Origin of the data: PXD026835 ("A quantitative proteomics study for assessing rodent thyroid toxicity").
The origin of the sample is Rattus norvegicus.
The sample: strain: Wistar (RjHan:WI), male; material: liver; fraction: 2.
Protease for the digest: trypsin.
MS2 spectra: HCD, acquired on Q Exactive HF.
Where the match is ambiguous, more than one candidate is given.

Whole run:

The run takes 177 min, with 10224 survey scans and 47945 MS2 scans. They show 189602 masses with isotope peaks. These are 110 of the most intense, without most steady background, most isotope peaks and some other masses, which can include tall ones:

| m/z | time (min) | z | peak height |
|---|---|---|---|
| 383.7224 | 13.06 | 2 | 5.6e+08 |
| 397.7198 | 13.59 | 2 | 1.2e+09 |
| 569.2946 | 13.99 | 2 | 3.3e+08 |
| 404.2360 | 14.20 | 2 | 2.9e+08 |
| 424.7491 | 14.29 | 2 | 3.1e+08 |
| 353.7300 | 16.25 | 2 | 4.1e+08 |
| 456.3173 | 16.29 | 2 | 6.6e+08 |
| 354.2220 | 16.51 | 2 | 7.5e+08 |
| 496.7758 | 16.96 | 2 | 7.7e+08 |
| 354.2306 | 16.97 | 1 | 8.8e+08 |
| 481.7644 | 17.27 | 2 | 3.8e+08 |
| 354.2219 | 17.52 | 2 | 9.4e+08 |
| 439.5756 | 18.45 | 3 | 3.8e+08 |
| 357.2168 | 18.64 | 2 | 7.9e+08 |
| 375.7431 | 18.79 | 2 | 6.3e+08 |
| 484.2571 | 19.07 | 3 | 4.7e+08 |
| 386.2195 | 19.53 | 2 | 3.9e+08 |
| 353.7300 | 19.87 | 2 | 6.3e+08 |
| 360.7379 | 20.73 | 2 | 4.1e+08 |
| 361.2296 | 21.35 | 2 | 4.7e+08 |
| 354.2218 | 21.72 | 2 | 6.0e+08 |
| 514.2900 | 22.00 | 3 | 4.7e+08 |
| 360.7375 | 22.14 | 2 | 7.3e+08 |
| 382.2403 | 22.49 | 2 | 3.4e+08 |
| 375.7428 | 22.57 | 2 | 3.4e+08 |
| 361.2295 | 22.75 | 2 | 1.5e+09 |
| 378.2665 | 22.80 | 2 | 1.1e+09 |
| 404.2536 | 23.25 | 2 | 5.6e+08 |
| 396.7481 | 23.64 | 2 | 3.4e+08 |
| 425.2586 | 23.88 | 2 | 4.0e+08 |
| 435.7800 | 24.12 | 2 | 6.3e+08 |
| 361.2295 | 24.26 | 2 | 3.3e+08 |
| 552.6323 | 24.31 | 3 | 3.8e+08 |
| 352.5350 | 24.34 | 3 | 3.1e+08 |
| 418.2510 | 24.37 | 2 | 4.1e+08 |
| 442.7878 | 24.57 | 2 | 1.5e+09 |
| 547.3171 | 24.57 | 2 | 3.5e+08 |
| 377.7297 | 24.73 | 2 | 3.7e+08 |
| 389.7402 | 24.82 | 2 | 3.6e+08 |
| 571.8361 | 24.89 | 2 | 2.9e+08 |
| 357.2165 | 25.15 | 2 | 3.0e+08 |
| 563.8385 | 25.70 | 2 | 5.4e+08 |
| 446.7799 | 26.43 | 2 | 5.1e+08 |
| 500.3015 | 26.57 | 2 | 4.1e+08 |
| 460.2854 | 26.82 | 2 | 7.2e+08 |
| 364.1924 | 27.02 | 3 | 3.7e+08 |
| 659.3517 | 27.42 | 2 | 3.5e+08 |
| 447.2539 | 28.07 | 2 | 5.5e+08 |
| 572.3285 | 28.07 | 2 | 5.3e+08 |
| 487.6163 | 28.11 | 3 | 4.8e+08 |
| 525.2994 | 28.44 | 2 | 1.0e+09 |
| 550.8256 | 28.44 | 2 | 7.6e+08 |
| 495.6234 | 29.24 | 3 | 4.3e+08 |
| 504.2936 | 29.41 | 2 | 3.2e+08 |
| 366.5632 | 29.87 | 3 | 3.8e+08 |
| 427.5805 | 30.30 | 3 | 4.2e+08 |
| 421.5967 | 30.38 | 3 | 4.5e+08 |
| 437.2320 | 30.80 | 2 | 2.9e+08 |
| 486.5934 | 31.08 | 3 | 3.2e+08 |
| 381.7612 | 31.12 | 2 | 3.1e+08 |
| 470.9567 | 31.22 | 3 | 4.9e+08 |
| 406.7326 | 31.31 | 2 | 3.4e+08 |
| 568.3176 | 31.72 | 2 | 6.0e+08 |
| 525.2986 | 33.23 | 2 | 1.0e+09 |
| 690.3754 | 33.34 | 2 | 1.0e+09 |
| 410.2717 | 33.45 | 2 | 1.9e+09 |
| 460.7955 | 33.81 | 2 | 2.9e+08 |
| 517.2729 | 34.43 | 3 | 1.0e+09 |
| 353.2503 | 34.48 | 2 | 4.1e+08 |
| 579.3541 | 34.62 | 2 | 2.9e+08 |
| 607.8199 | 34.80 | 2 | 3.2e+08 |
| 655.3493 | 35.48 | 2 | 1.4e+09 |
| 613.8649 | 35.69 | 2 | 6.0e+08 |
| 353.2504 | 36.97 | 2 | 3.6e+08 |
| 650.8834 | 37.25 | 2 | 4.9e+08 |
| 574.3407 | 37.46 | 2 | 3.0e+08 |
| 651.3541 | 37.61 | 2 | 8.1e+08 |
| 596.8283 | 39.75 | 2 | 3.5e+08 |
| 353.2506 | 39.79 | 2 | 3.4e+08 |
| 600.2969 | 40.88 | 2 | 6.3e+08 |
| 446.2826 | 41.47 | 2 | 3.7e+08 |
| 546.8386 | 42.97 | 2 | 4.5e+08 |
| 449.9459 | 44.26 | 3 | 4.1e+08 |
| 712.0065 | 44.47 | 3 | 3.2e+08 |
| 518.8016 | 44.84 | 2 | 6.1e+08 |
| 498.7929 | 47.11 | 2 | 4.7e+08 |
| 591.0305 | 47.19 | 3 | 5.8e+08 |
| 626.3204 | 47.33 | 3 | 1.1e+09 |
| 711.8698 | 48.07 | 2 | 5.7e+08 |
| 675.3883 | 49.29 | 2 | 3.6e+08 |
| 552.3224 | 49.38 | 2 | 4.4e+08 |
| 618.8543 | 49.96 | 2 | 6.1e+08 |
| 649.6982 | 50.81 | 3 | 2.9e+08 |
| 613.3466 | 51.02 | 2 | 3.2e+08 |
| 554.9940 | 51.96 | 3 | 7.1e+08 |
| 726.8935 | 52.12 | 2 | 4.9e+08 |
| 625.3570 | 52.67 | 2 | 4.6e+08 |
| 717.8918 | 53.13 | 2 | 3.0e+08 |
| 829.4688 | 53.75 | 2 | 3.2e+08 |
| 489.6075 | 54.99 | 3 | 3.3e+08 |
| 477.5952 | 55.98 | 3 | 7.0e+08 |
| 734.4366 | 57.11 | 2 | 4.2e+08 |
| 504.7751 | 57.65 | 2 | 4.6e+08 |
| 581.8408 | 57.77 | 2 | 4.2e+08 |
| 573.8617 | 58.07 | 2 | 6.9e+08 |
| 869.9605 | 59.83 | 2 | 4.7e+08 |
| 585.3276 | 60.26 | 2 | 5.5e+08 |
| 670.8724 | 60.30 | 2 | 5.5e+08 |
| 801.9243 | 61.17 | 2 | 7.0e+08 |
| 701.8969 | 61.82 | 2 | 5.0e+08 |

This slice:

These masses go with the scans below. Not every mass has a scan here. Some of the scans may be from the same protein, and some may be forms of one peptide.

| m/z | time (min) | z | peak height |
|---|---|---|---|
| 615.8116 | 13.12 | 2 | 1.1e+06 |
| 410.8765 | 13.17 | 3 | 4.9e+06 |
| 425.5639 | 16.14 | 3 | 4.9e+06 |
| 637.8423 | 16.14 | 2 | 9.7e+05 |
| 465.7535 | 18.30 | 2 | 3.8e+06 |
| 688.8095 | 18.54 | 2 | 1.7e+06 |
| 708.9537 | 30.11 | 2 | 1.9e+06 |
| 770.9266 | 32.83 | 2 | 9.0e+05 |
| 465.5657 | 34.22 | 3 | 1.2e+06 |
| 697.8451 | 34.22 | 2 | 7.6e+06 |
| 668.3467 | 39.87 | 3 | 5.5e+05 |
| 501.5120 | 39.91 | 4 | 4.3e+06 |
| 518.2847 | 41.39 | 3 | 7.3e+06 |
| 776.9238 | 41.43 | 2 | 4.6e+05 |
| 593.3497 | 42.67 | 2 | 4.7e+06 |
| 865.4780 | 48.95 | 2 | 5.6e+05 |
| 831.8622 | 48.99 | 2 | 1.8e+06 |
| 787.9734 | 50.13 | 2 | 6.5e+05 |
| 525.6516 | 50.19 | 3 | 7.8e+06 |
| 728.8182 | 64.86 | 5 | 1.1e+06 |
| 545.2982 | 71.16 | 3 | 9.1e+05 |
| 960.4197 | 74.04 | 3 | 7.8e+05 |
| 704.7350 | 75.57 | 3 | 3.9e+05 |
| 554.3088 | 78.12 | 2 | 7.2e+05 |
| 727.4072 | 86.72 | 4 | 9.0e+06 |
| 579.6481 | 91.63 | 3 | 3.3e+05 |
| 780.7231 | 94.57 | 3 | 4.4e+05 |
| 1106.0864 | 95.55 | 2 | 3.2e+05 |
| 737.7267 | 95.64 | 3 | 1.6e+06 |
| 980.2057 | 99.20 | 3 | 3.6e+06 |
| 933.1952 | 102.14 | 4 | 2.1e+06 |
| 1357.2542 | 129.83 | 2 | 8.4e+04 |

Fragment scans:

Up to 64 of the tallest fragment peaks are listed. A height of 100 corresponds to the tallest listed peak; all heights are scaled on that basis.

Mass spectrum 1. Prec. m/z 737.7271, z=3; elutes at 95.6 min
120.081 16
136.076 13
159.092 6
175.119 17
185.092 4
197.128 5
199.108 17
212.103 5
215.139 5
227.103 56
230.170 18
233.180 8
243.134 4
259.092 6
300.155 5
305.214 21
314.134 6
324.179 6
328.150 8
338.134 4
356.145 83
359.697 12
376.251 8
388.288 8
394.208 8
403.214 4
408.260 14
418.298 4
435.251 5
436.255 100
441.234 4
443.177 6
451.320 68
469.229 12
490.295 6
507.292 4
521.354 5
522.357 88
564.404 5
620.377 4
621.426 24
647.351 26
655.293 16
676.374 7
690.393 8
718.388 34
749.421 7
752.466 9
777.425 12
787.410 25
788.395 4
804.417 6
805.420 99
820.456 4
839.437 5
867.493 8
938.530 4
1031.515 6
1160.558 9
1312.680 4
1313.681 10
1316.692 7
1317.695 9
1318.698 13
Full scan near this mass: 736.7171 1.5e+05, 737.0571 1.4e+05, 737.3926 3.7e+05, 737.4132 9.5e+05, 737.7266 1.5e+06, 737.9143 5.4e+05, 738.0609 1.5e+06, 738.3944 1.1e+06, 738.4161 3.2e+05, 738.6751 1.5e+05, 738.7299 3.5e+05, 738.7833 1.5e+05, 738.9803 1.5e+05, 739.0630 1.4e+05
Explained peaks: {"451.320": "y1 +K(tmtpro)", "522.357": "y2 +A", "621.426": "y3 +V", "752.466": "y4 +M", "867.493": "y5 +D", "938.530": "y6 +A", "436.255": "b1 +(tmtpro)-M", "647.351": "b3 +PN", "718.388": "b4 +A", "805.420": "b5 +S", "1031.515": "b7 +PE", "1160.558": "b8 +E", "787.410": "b5-H2O", "788.395": "b5-NH3", "408.260": "a1", "690.393": "a4", "777.425": "a5", "185.092": "internal-SP", "199.108": "internal-PE-CO", "212.103": "internal-PN", "215.139": "internal-EL-CO", "227.103": "internal-PE", "243.134": "internal-EL", "259.092": "internal-EE", "300.155": "internal-LAD", "314.134": "internal-SPE", "338.134": "internal-PEE-H2O", "356.145": "internal-PEE", "443.177": "internal-SPEE", "469.229": "internal-PEEL", "655.293": "internal-PEELAD", "305.214": "whole tag"}
Candidate: (tmtpro)-MPNASPEELADMVAK(tmtpro) (high)
Protein: Vitamin D-binding protein (Gc, P04276)

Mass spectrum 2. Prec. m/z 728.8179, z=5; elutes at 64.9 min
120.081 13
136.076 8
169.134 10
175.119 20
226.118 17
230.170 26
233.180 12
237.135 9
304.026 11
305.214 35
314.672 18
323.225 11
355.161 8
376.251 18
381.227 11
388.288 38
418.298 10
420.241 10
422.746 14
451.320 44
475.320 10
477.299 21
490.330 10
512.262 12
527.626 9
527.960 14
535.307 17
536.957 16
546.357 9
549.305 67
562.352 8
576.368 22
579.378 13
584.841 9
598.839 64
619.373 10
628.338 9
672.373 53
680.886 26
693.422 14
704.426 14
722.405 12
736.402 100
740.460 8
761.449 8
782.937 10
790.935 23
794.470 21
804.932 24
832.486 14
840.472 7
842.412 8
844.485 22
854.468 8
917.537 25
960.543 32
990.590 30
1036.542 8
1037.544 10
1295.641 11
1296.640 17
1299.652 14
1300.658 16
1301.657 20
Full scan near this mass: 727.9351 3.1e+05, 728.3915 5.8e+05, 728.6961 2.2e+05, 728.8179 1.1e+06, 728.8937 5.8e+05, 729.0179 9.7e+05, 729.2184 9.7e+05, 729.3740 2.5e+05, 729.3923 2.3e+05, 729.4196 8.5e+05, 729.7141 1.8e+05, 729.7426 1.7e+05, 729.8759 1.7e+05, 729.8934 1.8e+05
Explained peaks: {"451.320": "y1 +K(tmtpro)", "579.378": "y2 +Q", "693.422": "y3 +N", "794.470": "y4 +T", "990.590": "y6 +PV", "740.460": "y8++ +GK(tmtpro)", "917.537": "y11++ +PQE", "376.251": "b1 +(tmtpro)-A", "477.299": "b2 +T", "576.368": "b3 +V", "704.426": "b4 +Q", "761.449": "b5 +G", "832.486": "b6 +A", "960.543": "b7 +Q", "549.305": "b8++ +H", "598.839": "b9++ +V", "672.373": "b10++ +F", "736.402": "b11++ +Q", "804.932": "b12++ +H", "536.957": "b12+++", "854.468": "b13++ +V", "562.352": "y2-NH3", "226.118": "internal-PQ", "237.135": "internal-HV", "355.161": "internal-PQE", "490.330": "internal-GK(tmtpro)", "512.262": "internal-QHVF", "619.373": "internal-EGK(tmtpro)", "844.485": "internal-PQEGK(tmtpro)", "120.081": "immonium F", "305.214": "whole tag"}
Candidate: (tmtpro)-ATVQGAQHVFQHVVPQEGK(tmtpro)PVTNQK(tmtpro) (high)
Protein: Bleomycin hydrolase (Blmh, P70645)

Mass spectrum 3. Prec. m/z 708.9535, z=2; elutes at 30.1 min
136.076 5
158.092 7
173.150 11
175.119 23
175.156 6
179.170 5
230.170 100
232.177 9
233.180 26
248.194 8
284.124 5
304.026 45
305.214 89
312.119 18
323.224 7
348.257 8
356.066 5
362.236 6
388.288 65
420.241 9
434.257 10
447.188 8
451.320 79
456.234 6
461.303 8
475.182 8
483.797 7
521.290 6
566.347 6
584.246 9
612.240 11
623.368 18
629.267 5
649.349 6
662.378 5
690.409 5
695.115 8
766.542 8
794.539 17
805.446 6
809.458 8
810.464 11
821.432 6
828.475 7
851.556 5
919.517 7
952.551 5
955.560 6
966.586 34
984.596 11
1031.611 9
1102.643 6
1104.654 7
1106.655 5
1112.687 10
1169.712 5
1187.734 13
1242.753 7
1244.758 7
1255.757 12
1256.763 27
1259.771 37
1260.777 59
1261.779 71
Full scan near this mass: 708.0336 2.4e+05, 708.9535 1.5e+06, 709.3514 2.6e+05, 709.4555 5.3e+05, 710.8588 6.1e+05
Explained peaks: none
Candidate: not identified

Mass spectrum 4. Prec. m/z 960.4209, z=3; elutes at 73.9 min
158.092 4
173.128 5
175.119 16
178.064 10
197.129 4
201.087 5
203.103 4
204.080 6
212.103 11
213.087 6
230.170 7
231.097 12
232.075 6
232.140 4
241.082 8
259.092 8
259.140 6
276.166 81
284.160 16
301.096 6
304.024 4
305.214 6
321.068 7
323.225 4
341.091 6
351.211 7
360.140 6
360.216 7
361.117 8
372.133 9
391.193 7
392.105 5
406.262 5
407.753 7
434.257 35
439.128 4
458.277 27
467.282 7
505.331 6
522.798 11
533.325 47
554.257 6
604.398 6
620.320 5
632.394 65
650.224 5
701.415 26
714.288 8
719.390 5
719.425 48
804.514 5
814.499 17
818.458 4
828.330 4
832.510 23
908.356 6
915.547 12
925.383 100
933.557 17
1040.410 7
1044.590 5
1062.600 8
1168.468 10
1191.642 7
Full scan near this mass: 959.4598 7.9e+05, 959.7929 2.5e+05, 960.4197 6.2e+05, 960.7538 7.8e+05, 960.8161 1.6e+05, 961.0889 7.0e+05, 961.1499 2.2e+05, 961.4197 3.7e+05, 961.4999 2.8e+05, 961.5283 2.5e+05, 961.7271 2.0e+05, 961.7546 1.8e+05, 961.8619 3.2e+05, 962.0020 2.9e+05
Explained peaks: {"175.119": "y1 +R", "276.166": "y2 +T", "391.193": "y3 +D", "554.257": "y4 +Y", "714.288": "y5 +C(cam)", "828.330": "y6 +N", "925.383": "y7 +P", "1040.410": "y8 +D", "1168.468": "y10 +GA", "434.257": "b1 +(tmtpro)-E", "533.325": "b2 +V", "632.394": "b3 +V", "719.425": "b4 +S", "832.510": "b5 +L", "933.557": "b6 +T", "1062.600": "b7 +E", "1191.642": "b8 +E", "158.092": "y1-NH3", "259.140": "y2-NH3", "908.356": "y7-NH3", "701.415": "b4-H2O", "814.499": "b5-H2O", "915.547": "b6-H2O", "1044.590": "b7-H2O", "406.262": "a1", "505.331": "a2", "604.398": "a3", "804.514": "a5", "201.087": "internal-AE", "203.103": "internal-TE-CO", "204.080": "internal-C(cam)A-CO", "212.103": "internal-PN", "213.087": "internal-DP", "231.097": "internal-TE", "232.075": "internal-C(cam)A", "241.082": "internal-EE-H2O", "259.092": "internal-EE", "321.068": "internal-C(cam)C(cam)", "360.140": "internal-TEE", "361.117": "internal-C(cam)AE", "372.133": "internal-PNC(cam)", "392.105": "internal-C(cam)C(cam)A", "439.128": "internal-C(cam)YD", "650.224": "internal-PNC(cam)YD", "305.214": "whole tag"}
Candidate: (tmtpro)-EVVSLTEEC(cam)C(cam)AEGADPNC(cam)YDTR (high)
Protein: Vitamin D-binding protein (Gc, P04276)

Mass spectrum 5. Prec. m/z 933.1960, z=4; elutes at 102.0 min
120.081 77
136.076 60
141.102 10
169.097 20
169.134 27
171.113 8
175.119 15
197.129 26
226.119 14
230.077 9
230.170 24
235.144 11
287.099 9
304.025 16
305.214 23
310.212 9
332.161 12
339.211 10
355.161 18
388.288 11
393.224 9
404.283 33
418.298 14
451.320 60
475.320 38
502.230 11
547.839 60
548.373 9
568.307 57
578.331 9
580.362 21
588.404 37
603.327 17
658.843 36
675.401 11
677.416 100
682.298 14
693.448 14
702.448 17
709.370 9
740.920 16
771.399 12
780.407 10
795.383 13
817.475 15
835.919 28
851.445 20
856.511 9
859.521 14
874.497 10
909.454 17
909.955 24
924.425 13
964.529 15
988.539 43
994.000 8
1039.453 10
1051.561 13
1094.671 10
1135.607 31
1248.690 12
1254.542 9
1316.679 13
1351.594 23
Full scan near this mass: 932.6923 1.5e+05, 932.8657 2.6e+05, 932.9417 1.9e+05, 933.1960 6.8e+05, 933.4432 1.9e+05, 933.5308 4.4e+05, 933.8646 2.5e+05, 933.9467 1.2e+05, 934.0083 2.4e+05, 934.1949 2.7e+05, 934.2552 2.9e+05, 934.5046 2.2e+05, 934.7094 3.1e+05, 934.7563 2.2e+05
Explained peaks: {"175.119": "y1 +R", "393.224": "y3 +AF", "682.298": "y5 +C(cam)E", "795.383": "y6 +I", "924.425": "y7 +E", "1039.453": "y8 +D", "1254.542": "y10 +TN", "1351.594": "y11 +P", "418.298": "b1 +(tmtpro)-L", "578.331": "b2 +C(cam)", "709.370": "b3 +M", "780.407": "b4 +A", "851.445": "b5 +A", "964.529": "b6 +L", "1051.561": "b7 +S", "1316.679": "b9 +HQ", "658.843": "b9++", "771.399": "b11++ +PQ", "835.919": "b12++ +E", "909.454": "b13++ +F", "332.161": "internal-PAY", "355.161": "internal-PQE", "502.230": "internal-PQEF", "120.081": "immonium F", "136.076": "immonium Y", "305.214": "whole tag", "909.955": "b13++ iso1"}
Candidate: (tmtpro)-LC(cam)MAALSHQPQEFPAYVEPTNDEIC(cam)EAFR with an M+2 precursor (high)
Protein: Vitamin D-binding protein (Gc, P04276)

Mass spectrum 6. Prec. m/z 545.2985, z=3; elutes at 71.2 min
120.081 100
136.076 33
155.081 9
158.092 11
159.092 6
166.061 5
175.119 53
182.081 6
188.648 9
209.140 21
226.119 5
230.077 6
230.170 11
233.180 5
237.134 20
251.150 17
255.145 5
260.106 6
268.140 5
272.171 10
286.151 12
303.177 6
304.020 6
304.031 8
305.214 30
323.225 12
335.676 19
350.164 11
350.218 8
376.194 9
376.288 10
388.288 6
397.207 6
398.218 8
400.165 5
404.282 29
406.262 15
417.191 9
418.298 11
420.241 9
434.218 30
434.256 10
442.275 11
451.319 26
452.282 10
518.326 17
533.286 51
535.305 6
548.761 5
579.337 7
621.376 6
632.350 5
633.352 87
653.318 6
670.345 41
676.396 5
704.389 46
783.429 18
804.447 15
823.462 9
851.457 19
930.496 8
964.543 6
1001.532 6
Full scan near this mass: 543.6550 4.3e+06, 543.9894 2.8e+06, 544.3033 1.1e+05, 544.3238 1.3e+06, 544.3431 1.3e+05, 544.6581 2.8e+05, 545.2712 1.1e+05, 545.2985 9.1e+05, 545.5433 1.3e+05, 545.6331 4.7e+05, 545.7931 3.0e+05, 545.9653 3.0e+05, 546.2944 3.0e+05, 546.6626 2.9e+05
Explained peaks: {"175.119": "y1 +R", "303.177": "y2 +Q", "434.218": "y3 +M", "533.286": "y4 +V", "670.345": "y5 +H", "335.676": "y5++", "783.429": "y6 +L", "930.496": "y7 +F", "1001.532": "y8 +A", "404.282": "b1 +(tmtpro)-V", "518.326": "b2 +N", "633.352": "b3 +D", "704.389": "b4 +A", "851.457": "b5 +F", "964.543": "b6 +L", "158.092": "y1-NH3", "286.151": "y2-NH3", "417.191": "y3-NH3", "653.318": "y5-NH3", "376.288": "a1", "676.396": "a4", "823.462": "a5", "209.140": "internal-HV-CO", "230.077": "internal-ND", "237.134": "internal-HV", "251.150": "internal-LH", "260.106": "internal-MQ", "350.218": "internal-LHV", "398.218": "internal-FLH", "120.081": "immonium F", "305.214": "whole tag"}
Candidate: (tmtpro)-VNDAFLHVMQR (high)
Protein: Quinone oxidoreductase-like protein 2 (B0BNC9)

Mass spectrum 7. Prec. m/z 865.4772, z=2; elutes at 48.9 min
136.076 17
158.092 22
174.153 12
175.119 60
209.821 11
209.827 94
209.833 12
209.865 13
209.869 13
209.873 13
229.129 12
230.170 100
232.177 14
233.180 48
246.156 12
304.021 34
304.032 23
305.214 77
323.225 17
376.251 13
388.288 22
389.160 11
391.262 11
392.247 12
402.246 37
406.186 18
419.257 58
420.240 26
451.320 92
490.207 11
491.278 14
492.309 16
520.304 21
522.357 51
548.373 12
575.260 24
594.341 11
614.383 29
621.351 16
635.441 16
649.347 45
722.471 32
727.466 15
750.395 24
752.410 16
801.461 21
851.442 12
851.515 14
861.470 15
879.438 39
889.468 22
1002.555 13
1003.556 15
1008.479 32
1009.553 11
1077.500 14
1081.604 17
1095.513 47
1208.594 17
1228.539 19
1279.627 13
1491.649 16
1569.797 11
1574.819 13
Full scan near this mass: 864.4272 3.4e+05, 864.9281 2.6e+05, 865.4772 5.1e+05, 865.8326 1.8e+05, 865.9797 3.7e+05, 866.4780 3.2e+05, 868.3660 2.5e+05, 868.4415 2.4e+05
Explained peaks: {"451.320": "y1 +K(tmtpro)", "522.357": "y2 +A", "635.441": "y3 +L", "722.471": "y4 +S", "851.515": "y5 +E", "1081.604": "y7 +TE", "419.257": "b1 +(tmtpro)-N", "520.304": "b2 +T", "649.347": "b3 +E", "750.395": "b4 +T", "879.438": "b5 +E", "1008.479": "b6 +E", "1095.513": "b7 +S", "1208.594": "b8 +L", "1279.627": "b9 +A", "1077.500": "b7-H2O", "391.262": "a1", "492.309": "a2", "621.351": "a3", "851.442": "a5", "305.214": "whole tag"}
Candidate: (tmtpro)-NTETEESLAK(tmtpro) (high)
Protein: Guanylate kinase (Guk1, A6HEY0)
Probable co-eluting peptide: (tmtpro)-STTTGHLIYK(tmtpro), charge 2, m/z 865.01; its peaks: b3 594.341, y2 614.383, y3 727.466, b5 752.410, b6 889.468, b7 1002.555

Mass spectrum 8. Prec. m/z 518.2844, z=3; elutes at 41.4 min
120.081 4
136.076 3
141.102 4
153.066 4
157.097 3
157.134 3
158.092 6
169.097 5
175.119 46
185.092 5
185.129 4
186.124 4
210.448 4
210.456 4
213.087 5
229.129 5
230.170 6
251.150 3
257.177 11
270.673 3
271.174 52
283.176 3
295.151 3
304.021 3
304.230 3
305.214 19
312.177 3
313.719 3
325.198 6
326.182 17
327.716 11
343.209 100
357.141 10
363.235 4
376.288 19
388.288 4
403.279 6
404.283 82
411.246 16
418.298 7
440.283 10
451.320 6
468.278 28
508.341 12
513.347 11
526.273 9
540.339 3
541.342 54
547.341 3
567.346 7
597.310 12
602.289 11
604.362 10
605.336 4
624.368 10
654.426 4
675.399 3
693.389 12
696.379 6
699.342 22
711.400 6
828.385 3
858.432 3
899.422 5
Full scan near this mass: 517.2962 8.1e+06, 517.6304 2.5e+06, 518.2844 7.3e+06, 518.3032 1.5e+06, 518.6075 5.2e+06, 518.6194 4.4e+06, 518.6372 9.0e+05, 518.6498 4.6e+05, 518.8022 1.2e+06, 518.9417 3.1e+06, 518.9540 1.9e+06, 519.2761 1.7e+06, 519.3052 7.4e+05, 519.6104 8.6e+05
Explained peaks: {"175.119": "y1 +R", "343.209": "y3 +PA", "602.289": "y6 +SGD", "699.342": "y7 +P", "828.385": "y8 +E", "899.422": "y9 +A", "404.283": "b1 +(tmtpro)-V", "541.342": "b2 +H", "271.174": "b2++", "654.426": "b3 +L", "327.716": "b3++", "363.235": "b4++ +A", "158.092": "y1-NH3", "229.129": "y2-NH3", "325.198": "y3-H2O", "326.182": "y3-NH3", "376.288": "a1", "513.347": "a2", "141.102": "internal-PA-CO", "157.097": "internal-PS-CO", "157.134": "internal-LA-CO", "169.097": "internal-PA", "185.092": "internal-PS", "185.129": "internal-LA", "213.087": "internal-DP", "251.150": "internal-HL", "357.141": "internal-PSGD", "305.214": "whole tag"}
Candidate: (tmtpro)-VHLAEPSGDPAR (high)
Protein: 14 kDa phosphohistidine phosphatase (Phpt1, A6JT83)

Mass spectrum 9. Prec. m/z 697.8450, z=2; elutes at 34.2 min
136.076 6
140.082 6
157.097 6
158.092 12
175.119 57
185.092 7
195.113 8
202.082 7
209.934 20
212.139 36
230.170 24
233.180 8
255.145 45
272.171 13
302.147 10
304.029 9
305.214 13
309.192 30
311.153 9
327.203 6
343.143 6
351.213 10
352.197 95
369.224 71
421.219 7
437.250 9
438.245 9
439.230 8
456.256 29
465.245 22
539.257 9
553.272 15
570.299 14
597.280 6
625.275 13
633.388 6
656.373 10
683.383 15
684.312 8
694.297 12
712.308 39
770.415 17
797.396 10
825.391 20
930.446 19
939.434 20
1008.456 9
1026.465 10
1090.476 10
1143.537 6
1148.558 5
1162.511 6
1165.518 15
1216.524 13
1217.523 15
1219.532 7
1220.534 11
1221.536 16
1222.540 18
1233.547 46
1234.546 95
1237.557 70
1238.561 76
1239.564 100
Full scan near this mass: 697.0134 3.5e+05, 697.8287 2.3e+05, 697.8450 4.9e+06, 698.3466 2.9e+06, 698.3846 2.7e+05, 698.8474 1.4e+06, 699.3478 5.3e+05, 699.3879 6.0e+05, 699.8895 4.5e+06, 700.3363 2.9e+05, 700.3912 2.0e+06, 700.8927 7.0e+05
Explained peaks: {"175.119": "y1 +R", "272.171": "y2 +P", "369.224": "y3 +P", "456.256": "y4 +S", "570.299": "y5 +N", "683.383": "y6 +I", "770.415": "y7 +S", "930.446": "y8 +C(cam)", "465.245": "b1 +(tmtpro)-C(cam)", "625.275": "b2 +C(cam)", "712.308": "b3 +S", "825.391": "b4 +I", "939.434": "b5 +N", "1026.465": "b6 +S", "158.092": "y1-NH3", "255.145": "y2-NH3", "351.213": "y3-H2O", "352.197": "y3-NH3", "438.245": "y4-H2O", "439.230": "y4-NH3", "553.272": "y5-NH3", "694.297": "b3-H2O", "1008.456": "b6-H2O", "437.250": "a1", "597.280": "a2", "684.312": "a3", "797.396": "a4", "157.097": "internal-SP-CO", "185.092": "internal-SP", "195.113": "internal-PP", "202.082": "internal-NS", "305.214": "whole tag"}
Candidate: (tmtpro)-C(cam)C(cam)SINSPPR (high)
Protein: Vitamin D-binding protein (Gc, P04276)

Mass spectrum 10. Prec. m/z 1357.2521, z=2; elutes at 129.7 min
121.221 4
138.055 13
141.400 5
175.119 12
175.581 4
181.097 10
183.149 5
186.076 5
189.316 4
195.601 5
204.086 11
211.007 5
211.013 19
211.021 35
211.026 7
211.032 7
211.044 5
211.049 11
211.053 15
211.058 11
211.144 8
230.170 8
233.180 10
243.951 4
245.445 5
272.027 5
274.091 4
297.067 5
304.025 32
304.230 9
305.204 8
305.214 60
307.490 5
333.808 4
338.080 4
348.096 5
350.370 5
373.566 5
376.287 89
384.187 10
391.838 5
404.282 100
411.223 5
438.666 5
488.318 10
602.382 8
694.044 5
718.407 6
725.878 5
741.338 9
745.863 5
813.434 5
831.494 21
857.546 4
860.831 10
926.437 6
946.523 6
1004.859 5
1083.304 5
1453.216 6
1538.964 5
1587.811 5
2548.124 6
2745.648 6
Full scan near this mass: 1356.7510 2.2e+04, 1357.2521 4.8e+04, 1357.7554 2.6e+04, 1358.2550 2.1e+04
Explained peaks: {"175.119": "y1 +R", "488.318": "y4 +ILS", "718.407": "y6 +TE", "831.494": "y7 +L", "946.523": "y8 +D", "404.282": "b1 +(tmtpro)-V", "602.382": "b3 +PT", "376.287": "a1", "384.187": "internal-PTAN", "411.223": "internal-PLAE", "305.214": "whole tag"}
Candidate: (tmtpro)-VPTANLEDVLPLAEDLTEILSR with an M+1 precursor (medium)
Protein: Vitamin D-binding protein (Gc, P04276), if the peptide is right

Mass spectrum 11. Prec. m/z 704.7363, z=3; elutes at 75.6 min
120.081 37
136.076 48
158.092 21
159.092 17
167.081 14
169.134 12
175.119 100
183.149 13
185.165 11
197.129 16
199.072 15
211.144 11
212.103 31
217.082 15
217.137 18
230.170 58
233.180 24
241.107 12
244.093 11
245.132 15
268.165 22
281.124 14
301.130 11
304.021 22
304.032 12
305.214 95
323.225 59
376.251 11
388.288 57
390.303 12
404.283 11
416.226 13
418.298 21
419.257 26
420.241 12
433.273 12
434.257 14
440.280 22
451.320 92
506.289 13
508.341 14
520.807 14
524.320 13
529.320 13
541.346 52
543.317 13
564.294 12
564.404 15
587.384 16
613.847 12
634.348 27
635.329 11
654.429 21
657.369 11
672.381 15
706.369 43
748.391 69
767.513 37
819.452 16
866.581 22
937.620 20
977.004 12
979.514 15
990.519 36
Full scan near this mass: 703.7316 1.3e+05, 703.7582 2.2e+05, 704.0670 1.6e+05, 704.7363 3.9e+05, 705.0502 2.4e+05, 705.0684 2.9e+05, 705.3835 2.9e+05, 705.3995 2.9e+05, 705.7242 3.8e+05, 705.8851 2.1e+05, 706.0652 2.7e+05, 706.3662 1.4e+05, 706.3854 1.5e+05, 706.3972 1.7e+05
Explained peaks: {"175.119": "y1 +R", "541.346": "y5", "654.429": "y6 +L", "767.513": "y7 +L", "866.581": "y8 +V", "937.620": "y9 +A", "419.257": "b1 +(tmtpro)-N", "506.289": "b2 +S", "634.348": "b3 +Q", "748.391": "b4 +N", "158.092": "y1-NH3", "524.320": "y5-NH3", "268.165": "internal-PVA", "305.214": "whole tag"}
Candidate: (tmtpro)-NSQNPNSEAVLLPVAVR (fairly high)
Protein: Integrin alpha-IIb (Itga2b, A0A8I6GGN2)

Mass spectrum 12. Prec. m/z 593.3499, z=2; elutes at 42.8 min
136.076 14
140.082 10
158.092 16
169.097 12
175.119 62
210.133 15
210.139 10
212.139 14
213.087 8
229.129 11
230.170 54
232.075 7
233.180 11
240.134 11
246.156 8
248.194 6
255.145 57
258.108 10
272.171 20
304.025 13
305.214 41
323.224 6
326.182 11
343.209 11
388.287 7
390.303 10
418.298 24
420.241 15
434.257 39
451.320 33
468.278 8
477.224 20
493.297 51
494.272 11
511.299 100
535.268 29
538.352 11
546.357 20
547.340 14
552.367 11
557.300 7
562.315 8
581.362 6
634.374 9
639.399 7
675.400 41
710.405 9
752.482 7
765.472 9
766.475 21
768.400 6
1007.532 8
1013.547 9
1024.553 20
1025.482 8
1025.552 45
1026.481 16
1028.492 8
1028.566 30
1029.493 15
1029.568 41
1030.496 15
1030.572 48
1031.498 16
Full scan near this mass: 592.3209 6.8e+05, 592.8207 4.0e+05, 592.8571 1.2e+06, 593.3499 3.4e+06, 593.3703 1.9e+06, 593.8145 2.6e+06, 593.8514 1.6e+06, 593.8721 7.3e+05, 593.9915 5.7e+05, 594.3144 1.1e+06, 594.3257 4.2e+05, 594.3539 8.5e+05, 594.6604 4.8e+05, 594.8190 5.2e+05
Explained peaks: {"175.119": "y1 +R", "272.171": "y2 +P", "343.209": "y3 +A", "511.299": "y5 +PA", "768.400": "y7 +QE", "418.298": "b1 +(tmtpro)-L", "546.357": "b2 +Q", "675.400": "b3 +E", "158.092": "y1-NH3", "255.145": "y2-NH3", "326.182": "y3-NH3", "494.272": "y5-NH3", "390.303": "a1", "240.134": "internal-PAA", "305.214": "whole tag"}
Candidate: (tmtpro)-LQEPAAPR (high)
Protein: Acyl-CoA dehydrogenase family, member 10 (Acad10, A0A8I6A4Z6)

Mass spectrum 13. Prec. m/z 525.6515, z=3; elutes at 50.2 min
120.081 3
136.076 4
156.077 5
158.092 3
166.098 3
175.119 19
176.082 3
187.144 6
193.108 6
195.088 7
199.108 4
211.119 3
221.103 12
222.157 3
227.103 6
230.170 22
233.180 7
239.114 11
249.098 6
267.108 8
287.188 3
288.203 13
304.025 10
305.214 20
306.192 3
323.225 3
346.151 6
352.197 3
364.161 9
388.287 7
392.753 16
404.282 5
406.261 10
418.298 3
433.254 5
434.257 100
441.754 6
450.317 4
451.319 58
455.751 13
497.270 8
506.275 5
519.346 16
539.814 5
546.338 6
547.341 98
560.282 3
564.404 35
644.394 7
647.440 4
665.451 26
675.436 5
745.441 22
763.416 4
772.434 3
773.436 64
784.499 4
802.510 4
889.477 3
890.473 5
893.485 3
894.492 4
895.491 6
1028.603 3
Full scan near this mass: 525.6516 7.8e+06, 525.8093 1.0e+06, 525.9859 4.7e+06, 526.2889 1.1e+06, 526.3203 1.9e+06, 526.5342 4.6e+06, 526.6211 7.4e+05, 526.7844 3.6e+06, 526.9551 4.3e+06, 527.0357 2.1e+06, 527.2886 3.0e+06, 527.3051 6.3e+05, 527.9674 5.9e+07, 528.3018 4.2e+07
Explained peaks: {"451.319": "y1 +K(tmtpro)", "564.404": "y2 +L", "665.451": "y3 +T", "802.510": "y4 +H", "1028.603": "y6 +PE", "434.257": "b1 +(tmtpro)-E", "547.341": "b2 +L", "644.394": "b3 +P", "773.436": "b4 +E", "455.751": "b5++ +H", "506.275": "b6++ +T", "647.440": "y3-H2O", "784.499": "y4-H2O", "392.753": "y4-H2O++", "497.270": "b6-H2O++", "406.261": "a1", "519.346": "a2", "745.441": "a4", "199.108": "internal-PE-CO", "211.119": "internal-HT-CO", "221.103": "internal-HT-H2O", "227.103": "internal-PE", "239.114": "internal-HT", "249.098": "internal-EH-H2O", "267.108": "internal-EH", "346.151": "internal-PEH-H2O", "352.197": "internal-HTL", "364.161": "internal-PEH", "305.214": "whole tag"}
Candidate: (tmtpro)-ELPEHTLK(tmtpro) (high)
Protein: Vitamin D-binding protein (Gc, P04276)

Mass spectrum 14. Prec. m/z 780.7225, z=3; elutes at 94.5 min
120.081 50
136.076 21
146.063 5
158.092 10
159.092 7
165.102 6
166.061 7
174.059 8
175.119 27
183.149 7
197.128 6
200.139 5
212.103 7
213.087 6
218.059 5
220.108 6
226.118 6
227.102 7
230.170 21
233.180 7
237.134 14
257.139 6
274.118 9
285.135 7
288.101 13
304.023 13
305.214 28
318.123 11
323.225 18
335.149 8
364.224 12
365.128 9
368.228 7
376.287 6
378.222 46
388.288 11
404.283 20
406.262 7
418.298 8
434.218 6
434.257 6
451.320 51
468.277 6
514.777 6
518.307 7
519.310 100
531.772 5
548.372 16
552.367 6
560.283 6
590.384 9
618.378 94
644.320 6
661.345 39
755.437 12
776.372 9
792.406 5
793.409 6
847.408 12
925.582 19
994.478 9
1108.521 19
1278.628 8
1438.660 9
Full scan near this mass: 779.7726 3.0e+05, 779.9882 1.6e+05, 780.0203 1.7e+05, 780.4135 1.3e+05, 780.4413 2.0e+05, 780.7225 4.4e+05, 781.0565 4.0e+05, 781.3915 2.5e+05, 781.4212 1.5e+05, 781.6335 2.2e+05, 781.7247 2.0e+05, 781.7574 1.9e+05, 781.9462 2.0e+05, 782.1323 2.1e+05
Explained peaks: {"175.119": "y1 +R", "335.149": "y2 +C(cam)", "434.218": "y3 +V", "661.345": "y5 +NL", "776.372": "y6 +D", "847.408": "y7 +A", "994.478": "y8 +F", "1108.521": "y9 +N", "1278.628": "y11 +GI", "1438.660": "y12 +C(cam)", "404.283": "b1 +(tmtpro)-V", "519.310": "b2 +D", "618.378": "b3 +V", "755.437": "b4 +H", "378.222": "b4++", "531.772": "b6++ +FC(cam)", "560.283": "b7++ +G", "158.092": "y1-NH3", "318.123": "y2-NH3", "644.320": "y5-NH3", "376.287": "a1", "590.384": "a3", "218.059": "internal-C(cam)G", "237.134": "internal-VH", "257.139": "internal-HF-CO", "285.135": "internal-HF", "365.128": "internal-FC(cam)G", "120.081": "immonium F", "305.214": "whole tag"}
Candidate: (tmtpro)-VDVHFC(cam)GINFADNLVC(cam)R (high)
Protein: Quinone oxidoreductase-like protein 2 (B0BNC9)

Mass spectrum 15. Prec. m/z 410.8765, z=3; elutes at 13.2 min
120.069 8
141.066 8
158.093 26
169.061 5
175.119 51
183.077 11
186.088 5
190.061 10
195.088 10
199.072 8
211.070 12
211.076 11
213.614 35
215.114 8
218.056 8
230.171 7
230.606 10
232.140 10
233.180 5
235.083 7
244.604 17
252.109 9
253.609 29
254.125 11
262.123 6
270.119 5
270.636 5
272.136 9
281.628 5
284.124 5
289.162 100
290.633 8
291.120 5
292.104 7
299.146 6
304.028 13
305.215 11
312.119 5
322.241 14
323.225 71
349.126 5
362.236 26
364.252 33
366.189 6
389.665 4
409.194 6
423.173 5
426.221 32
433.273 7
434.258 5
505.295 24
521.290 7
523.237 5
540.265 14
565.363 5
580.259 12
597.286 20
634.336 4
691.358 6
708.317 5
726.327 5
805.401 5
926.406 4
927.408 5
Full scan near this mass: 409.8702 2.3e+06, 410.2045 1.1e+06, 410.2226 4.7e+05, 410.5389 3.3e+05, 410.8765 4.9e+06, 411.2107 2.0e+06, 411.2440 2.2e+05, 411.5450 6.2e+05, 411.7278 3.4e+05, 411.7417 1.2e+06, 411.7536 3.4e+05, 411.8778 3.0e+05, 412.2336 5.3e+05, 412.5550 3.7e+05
Explained peaks: {"175.119": "y1 +R", "289.162": "y2 +N", "426.221": "y3 +H", "213.614": "y3++", "540.265": "y4 +N", "270.636": "y4++", "434.258": "b1 +(tmtpro)-E", "691.358": "b3 +QE", "805.401": "b4 +N", "158.093": "y1-NH3", "272.136": "y2-NH3", "409.194": "y3-NH3", "523.237": "y4-NH3", "262.123": "y4-NH3++", "305.215": "whole tag"}
Candidate: (tmtpro)-EQENHNR (high)
Protein: GATOR1 complex protein DEPDC5 (Depdc5, A0A8I5YBC5)

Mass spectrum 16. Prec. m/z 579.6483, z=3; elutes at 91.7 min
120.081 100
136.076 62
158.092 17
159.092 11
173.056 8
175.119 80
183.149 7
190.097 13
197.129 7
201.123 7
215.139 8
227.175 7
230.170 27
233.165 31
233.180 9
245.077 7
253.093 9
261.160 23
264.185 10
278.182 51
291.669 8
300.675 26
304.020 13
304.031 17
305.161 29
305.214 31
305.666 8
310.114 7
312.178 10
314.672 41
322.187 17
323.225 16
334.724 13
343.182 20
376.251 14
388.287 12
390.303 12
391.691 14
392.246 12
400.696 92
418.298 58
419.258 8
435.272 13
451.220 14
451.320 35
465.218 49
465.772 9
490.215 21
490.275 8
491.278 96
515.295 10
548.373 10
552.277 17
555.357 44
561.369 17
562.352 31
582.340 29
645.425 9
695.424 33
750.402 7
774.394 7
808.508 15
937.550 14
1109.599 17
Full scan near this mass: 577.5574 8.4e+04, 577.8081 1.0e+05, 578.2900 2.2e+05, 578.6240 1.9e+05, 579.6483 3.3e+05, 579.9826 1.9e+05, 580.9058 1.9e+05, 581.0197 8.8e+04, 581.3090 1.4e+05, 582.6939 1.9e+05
Explained peaks: {"175.119": "y1 +R", "322.187": "y2 +F", "435.272": "y3 +I", "582.340": "y4 +F", "695.424": "y5 +L", "808.508": "y6 +I", "937.550": "y7 +E", "1109.599": "y9 +GD", "376.251": "b1 +(tmtpro)-A", "491.278": "b2 +D", "314.672": "b3++ +H", "343.182": "b4++ +G", "400.696": "b5++ +D", "465.218": "b6++ +E", "158.092": "y1-NH3", "305.161": "y2-NH3", "305.666": "b3-H2O++", "391.691": "b5-H2O++", "173.056": "internal-GD", "227.175": "internal-IL", "233.165": "internal-LF-CO", "245.077": "internal-DE", "253.093": "internal-DH", "261.160": "internal-LF", "310.114": "internal-DHG", "120.081": "immonium F", "305.214": "whole tag"}
Candidate: (tmtpro)-ADHGDEILFIFR (high)
Protein: Carboxylic ester hydrolase (rCG_51587, A6IYL6)

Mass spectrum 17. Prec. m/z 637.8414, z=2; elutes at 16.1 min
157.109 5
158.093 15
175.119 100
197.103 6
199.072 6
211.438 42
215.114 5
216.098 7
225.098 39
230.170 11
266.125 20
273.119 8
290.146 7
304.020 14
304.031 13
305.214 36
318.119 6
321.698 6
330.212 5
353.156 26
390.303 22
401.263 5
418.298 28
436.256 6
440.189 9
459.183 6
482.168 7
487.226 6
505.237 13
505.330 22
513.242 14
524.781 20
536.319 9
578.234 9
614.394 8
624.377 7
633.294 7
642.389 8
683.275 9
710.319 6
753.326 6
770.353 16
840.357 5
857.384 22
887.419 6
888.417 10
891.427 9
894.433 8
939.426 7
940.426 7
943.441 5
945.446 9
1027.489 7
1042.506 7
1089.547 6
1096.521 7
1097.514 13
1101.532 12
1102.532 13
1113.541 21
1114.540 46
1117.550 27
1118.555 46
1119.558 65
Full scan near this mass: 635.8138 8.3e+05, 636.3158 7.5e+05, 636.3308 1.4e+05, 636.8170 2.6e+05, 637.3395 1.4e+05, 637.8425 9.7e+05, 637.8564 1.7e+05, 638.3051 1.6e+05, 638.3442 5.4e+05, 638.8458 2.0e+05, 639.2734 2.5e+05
Explained peaks: {"175.119": "y1 +R", "290.146": "y2 +D", "505.237": "y4 +SQ", "633.294": "y5 +Q", "770.353": "y6 +H", "857.384": "y7 +S", "418.298": "b1 +(tmtpro)-I", "505.330": "b2 +S", "642.389": "b3 +H", "157.109": "y1-H2O", "158.093": "y1-NH3", "273.119": "y2-NH3", "487.226": "y4-H2O", "753.326": "y6-NH3", "840.357": "y7-NH3", "624.377": "b3-H2O", "390.303": "a1", "614.394": "a3", "353.156": "internal-SHQ", "440.189": "internal-SHQS", "459.183": "internal-QSQD", "305.214": "whole tag"}
Candidate: (tmtpro)-ISHQSQDR (high)
Protein: 14 kDa phosphohistidine phosphatase (Phpt1, A6JT83)

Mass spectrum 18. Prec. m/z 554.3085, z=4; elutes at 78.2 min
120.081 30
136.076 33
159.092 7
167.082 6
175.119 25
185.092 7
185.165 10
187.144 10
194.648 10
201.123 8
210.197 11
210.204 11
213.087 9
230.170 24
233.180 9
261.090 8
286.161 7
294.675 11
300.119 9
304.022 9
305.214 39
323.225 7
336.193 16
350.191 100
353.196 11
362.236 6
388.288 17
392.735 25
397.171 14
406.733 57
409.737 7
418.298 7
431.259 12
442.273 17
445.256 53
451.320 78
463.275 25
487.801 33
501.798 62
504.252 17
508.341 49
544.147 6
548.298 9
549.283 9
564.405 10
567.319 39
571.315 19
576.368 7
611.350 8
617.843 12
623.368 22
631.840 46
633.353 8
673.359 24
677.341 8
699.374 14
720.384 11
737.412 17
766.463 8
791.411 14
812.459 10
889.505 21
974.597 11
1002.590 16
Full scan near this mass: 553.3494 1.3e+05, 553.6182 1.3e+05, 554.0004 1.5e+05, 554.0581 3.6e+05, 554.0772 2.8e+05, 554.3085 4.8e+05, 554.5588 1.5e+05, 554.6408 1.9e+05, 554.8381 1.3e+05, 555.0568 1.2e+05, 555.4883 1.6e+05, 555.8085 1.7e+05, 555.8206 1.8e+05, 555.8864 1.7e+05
Explained peaks: none
Candidate: no reliable match

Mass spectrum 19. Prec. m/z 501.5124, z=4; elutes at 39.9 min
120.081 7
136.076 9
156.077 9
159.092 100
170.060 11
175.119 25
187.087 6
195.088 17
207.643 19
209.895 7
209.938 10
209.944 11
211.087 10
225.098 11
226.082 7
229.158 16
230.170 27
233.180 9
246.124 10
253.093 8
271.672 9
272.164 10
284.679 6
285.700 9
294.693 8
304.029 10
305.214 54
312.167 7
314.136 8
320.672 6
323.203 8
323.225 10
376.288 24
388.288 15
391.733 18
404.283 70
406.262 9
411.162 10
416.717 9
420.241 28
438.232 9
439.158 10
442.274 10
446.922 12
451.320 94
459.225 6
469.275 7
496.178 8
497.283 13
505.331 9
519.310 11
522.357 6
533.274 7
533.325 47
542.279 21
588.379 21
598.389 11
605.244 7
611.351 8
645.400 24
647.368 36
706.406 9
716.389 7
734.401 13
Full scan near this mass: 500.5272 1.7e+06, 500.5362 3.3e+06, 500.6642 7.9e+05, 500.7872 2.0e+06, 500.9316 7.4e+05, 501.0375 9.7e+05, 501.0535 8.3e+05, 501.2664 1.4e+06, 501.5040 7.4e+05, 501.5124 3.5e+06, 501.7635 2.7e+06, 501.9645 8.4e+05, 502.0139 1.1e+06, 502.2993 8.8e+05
Explained peaks: {"451.320": "y1 +K(tmtpro)", "588.379": "y2 +H", "294.693": "y2++", "645.400": "y3 +G", "323.203": "y3++", "391.733": "y4++ +H", "542.279": "y7++ +GED", "404.283": "b1 +(tmtpro)-V", "533.325": "b2 +E", "647.368": "b3 +N", "734.401": "b4 +S", "533.274": "y7-H2O++", "716.389": "b4-H2O", "376.288": "a1", "505.331": "a2", "706.406": "a4", "195.088": "internal-HG", "225.098": "internal-DH-CO", "253.093": "internal-DH", "439.158": "internal-GEDH", "159.092": "immonium W", "305.214": "whole tag"}
Candidate: (tmtpro)-VENSWGEDHGHK(tmtpro) (high)
Protein: Bleomycin hydrolase (Blmh, P70645)

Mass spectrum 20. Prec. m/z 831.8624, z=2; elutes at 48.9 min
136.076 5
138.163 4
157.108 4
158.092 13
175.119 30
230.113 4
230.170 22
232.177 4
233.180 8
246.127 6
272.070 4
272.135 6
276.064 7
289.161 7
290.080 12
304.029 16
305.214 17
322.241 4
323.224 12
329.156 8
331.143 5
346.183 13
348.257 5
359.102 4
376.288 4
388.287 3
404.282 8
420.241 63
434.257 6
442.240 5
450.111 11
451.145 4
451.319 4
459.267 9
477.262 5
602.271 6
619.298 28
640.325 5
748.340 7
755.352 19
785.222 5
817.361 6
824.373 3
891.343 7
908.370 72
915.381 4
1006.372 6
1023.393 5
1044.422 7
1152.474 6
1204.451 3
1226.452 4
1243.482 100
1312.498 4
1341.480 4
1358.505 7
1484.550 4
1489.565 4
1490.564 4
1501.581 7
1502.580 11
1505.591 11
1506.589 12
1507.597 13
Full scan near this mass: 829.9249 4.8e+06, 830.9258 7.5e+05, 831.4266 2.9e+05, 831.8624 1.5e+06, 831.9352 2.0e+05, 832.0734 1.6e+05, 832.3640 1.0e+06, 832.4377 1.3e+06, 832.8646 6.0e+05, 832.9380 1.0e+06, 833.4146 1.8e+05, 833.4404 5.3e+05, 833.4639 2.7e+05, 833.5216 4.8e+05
Explained peaks: {"175.119": "y1 +R", "289.161": "y3 +GG", "346.183": "y4 +G", "459.267": "y5 +L", "619.298": "y6 +C(cam)", "748.340": "y7 +E", "908.370": "y8 +C(cam)", "1023.393": "y9 +D", "1243.482": "y11 +GY", "420.241": "b1 +(tmtpro)-N(deam)", "477.262": "b2 +G", "640.325": "b3 +Y", "755.352": "b4 +D", "915.381": "b5 +C(cam)", "1044.422": "b6 +E", "1204.451": "b7 +C(cam)", "157.108": "y1-H2O", "158.092": "y1-NH3", "272.135": "y3-NH3", "329.156": "y4-NH3", "442.240": "y5-NH3", "602.271": "y6-NH3", "891.343": "y8-NH3", "1006.372": "y9-NH3", "1226.452": "y11-NH3", "272.070": "internal-C(cam)E-H2O", "276.064": "internal-DC(cam)", "290.080": "internal-C(cam)E", "331.143": "internal-C(cam)LG", "450.111": "internal-C(cam)EC(cam)", "136.076": "immonium Y", "305.214": "whole tag"}
Candidate: (tmtpro)-N(deam)GYDC(cam)EC(cam)LGGGR (high)
Protein: 14 kDa phosphohistidine phosphatase (Phpt1, A6JT83)

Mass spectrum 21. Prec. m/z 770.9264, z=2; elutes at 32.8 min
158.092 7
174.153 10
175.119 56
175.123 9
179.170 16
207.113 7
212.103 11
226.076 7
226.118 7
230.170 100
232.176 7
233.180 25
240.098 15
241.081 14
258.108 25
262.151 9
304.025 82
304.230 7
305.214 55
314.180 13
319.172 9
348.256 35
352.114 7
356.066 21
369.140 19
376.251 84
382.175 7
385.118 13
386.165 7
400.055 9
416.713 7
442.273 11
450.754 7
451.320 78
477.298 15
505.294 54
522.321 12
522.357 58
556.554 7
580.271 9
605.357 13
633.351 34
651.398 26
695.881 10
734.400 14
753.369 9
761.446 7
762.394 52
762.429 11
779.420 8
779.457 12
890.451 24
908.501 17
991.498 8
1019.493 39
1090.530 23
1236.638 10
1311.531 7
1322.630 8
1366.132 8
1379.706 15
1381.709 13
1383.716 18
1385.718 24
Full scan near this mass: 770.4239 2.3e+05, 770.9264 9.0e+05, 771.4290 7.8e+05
Explained peaks: {"451.320": "y1 +K(tmtpro)", "522.357": "y2 +A", "651.398": "y3 +E", "779.457": "y4 +Q", "908.501": "y5 +E", "376.251": "b1 +(tmtpro)-A", "505.294": "b2 +E", "633.351": "b3 +Q", "762.394": "b4 +E", "890.451": "b5 +Q", "1019.493": "b6 +E", "1090.530": "b7 +A", "761.446": "y4-H2O", "762.429": "y4-NH3", "348.256": "a1", "477.298": "a2", "605.357": "a3", "734.400": "a4", "991.498": "a6", "240.098": "internal-EQ-H2O", "258.108": "internal-EQ", "386.165": "internal-QEQ", "305.214": "whole tag"}
Candidate: (tmtpro)-AEQEQEAK(tmtpro) (high)
Protein: Ran-binding protein 3 (Ranbp3, A0A8I5ZVI9)

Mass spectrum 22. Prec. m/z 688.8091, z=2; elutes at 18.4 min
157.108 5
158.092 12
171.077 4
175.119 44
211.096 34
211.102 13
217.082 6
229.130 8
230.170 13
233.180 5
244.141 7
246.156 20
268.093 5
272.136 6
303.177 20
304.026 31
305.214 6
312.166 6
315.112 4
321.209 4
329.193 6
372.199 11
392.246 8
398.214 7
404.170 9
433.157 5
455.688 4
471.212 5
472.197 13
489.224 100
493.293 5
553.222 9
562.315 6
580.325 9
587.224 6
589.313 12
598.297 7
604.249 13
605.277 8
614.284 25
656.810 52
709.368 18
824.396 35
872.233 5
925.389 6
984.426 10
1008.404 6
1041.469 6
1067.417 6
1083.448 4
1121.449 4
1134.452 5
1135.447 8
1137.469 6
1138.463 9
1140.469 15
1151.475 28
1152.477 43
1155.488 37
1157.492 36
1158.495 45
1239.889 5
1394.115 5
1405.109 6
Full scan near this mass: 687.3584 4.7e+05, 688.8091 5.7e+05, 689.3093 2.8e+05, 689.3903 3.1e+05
Explained peaks: {"175.119": "y1 +R", "246.156": "y2 +A", "553.222": "y4 +C(cam)M(ox)", "392.246": "b1 +(tmtpro)-S", "493.293": "b2 +T", "580.325": "b3 +S", "709.368": "b4 +E", "824.396": "b5 +D", "984.426": "b6 +C(cam)", "157.108": "y1-H2O", "158.092": "y1-NH3", "229.130": "y2-NH3", "329.193": "y3-CH4SO", "489.224": "y4-CH4SO", "604.249": "y5-CH4SO", "562.315": "b3-H2O", "656.810": "prec-CH4SO++", "305.214": "whole tag"}
Candidate: (tmtpro)-STSEDC(cam)M(ox)AR (high)
Protein: Vitamin D-binding protein (Gc, P04276)

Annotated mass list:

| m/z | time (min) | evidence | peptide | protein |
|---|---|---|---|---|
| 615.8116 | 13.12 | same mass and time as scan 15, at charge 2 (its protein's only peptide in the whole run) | (tmtpro)-EQENHNR | Depdc5 (rests on one peptide) |
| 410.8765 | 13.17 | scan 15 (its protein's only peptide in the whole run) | (tmtpro)-EQENHNR | Depdc5 (rests on one peptide) |
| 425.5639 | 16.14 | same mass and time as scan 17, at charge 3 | (tmtpro)-ISHQSQDR | Phpt1 |
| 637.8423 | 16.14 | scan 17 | (tmtpro)-ISHQSQDR | Phpt1 |
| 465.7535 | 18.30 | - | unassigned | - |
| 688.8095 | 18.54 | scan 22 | (tmtpro)-STSEDC(cam)M(ox)AR | Gc |
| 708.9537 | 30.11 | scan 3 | unassigned | - |
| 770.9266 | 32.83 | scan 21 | (tmtpro)-AEQEQEAK(tmtpro) | Ranbp3 |
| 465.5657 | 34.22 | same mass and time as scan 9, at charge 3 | (tmtpro)-C(cam)C(cam)SINSPPR | Gc |
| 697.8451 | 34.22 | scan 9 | (tmtpro)-C(cam)C(cam)SINSPPR | Gc |
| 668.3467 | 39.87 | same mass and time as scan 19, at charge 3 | (tmtpro)-VENSWGEDHGHK(tmtpro) | Blmh |
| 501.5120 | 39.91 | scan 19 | (tmtpro)-VENSWGEDHGHK(tmtpro) | Blmh |
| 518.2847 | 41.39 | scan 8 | (tmtpro)-VHLAEPSGDPAR | Phpt1 |
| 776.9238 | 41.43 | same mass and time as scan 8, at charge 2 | (tmtpro)-VHLAEPSGDPAR | Phpt1 |
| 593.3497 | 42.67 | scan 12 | (tmtpro)-LQEPAAPR | Acad10 |
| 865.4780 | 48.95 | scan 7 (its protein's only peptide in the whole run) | (tmtpro)-NTETEESLAK(tmtpro) | Guk1 (rests on one peptide) |
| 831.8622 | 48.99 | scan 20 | (tmtpro)-N(deam)GYDC(cam)EC(cam)LGGGR | Phpt1 |
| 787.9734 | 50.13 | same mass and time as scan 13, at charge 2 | (tmtpro)-ELPEHTLK(tmtpro) | Gc |
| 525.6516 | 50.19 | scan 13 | (tmtpro)-ELPEHTLK(tmtpro) | Gc |
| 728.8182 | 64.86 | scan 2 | (tmtpro)-ATVQGAQHVFQHVVPQEGK(tmtpro)PVTNQK(tmtpro) | Blmh |
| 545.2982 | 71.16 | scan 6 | (tmtpro)-VNDAFLHVMQR | Quinone oxidoreductase-like protein 2 (B0BNC9) |
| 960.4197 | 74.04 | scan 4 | (tmtpro)-EVVSLTEEC(cam)C(cam)AEGADPNC(cam)YDTR | Gc |
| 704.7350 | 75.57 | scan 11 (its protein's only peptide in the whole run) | (tmtpro)-NSQNPNSEAVLLPVAVR | Itga2b (rests on one peptide) |
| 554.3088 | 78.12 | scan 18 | unassigned | - |
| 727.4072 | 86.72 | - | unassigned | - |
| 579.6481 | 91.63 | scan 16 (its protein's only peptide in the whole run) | (tmtpro)-ADHGDEILFIFR | Carboxylic ester hydrolase (A6IYL6) (rests on one peptide) |
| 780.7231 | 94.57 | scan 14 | (tmtpro)-VDVHFC(cam)GINFADNLVC(cam)R | Quinone oxidoreductase-like protein 2 (B0BNC9) |
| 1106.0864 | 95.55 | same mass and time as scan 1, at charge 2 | (tmtpro)-MPNASPEELADMVAK(tmtpro) | Gc |
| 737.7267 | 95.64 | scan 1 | (tmtpro)-MPNASPEELADMVAK(tmtpro) | Gc |
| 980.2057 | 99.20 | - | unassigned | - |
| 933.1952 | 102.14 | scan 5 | (tmtpro)-LC(cam)MAALSHQPQEFPAYVEPTNDEIC(cam)EAFR with an M+2 precursor | Gc |
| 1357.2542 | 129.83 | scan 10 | (tmtpro)-VPTANLEDVLPLAEDLTEILSR with an M+1 precursor (uncertain) | Gc, if the peptide is right |

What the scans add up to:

- Scans 1, 4, 5, 9, 13 and 22: 6 peptides of Vitamin D-binding protein (Gc, P04276). These scans cover residues 66-87, 121-149, 268-284, 430-444 and 452-460 of its 476 residues. Scan 10 may belong here too.
- Scans 2 and 19: 2 peptides of Bleomycin hydrolase (Blmh, P70645). These scans cover residues 44-68 and 394-405 of its 454 residues.
- Scans 6 and 14: 2 peptides of Quinone oxidoreductase-like protein 2 (B0BNC9). These scans cover residues 56-72 and 329-339 of its 350 residues.
- Scans 8, 17 and 20: 3 peptides of 14 kDa phosphohistidine phosphatase (Phpt1, A6JT83). These scans cover residues 26-37 and 66-85 of its 124 residues.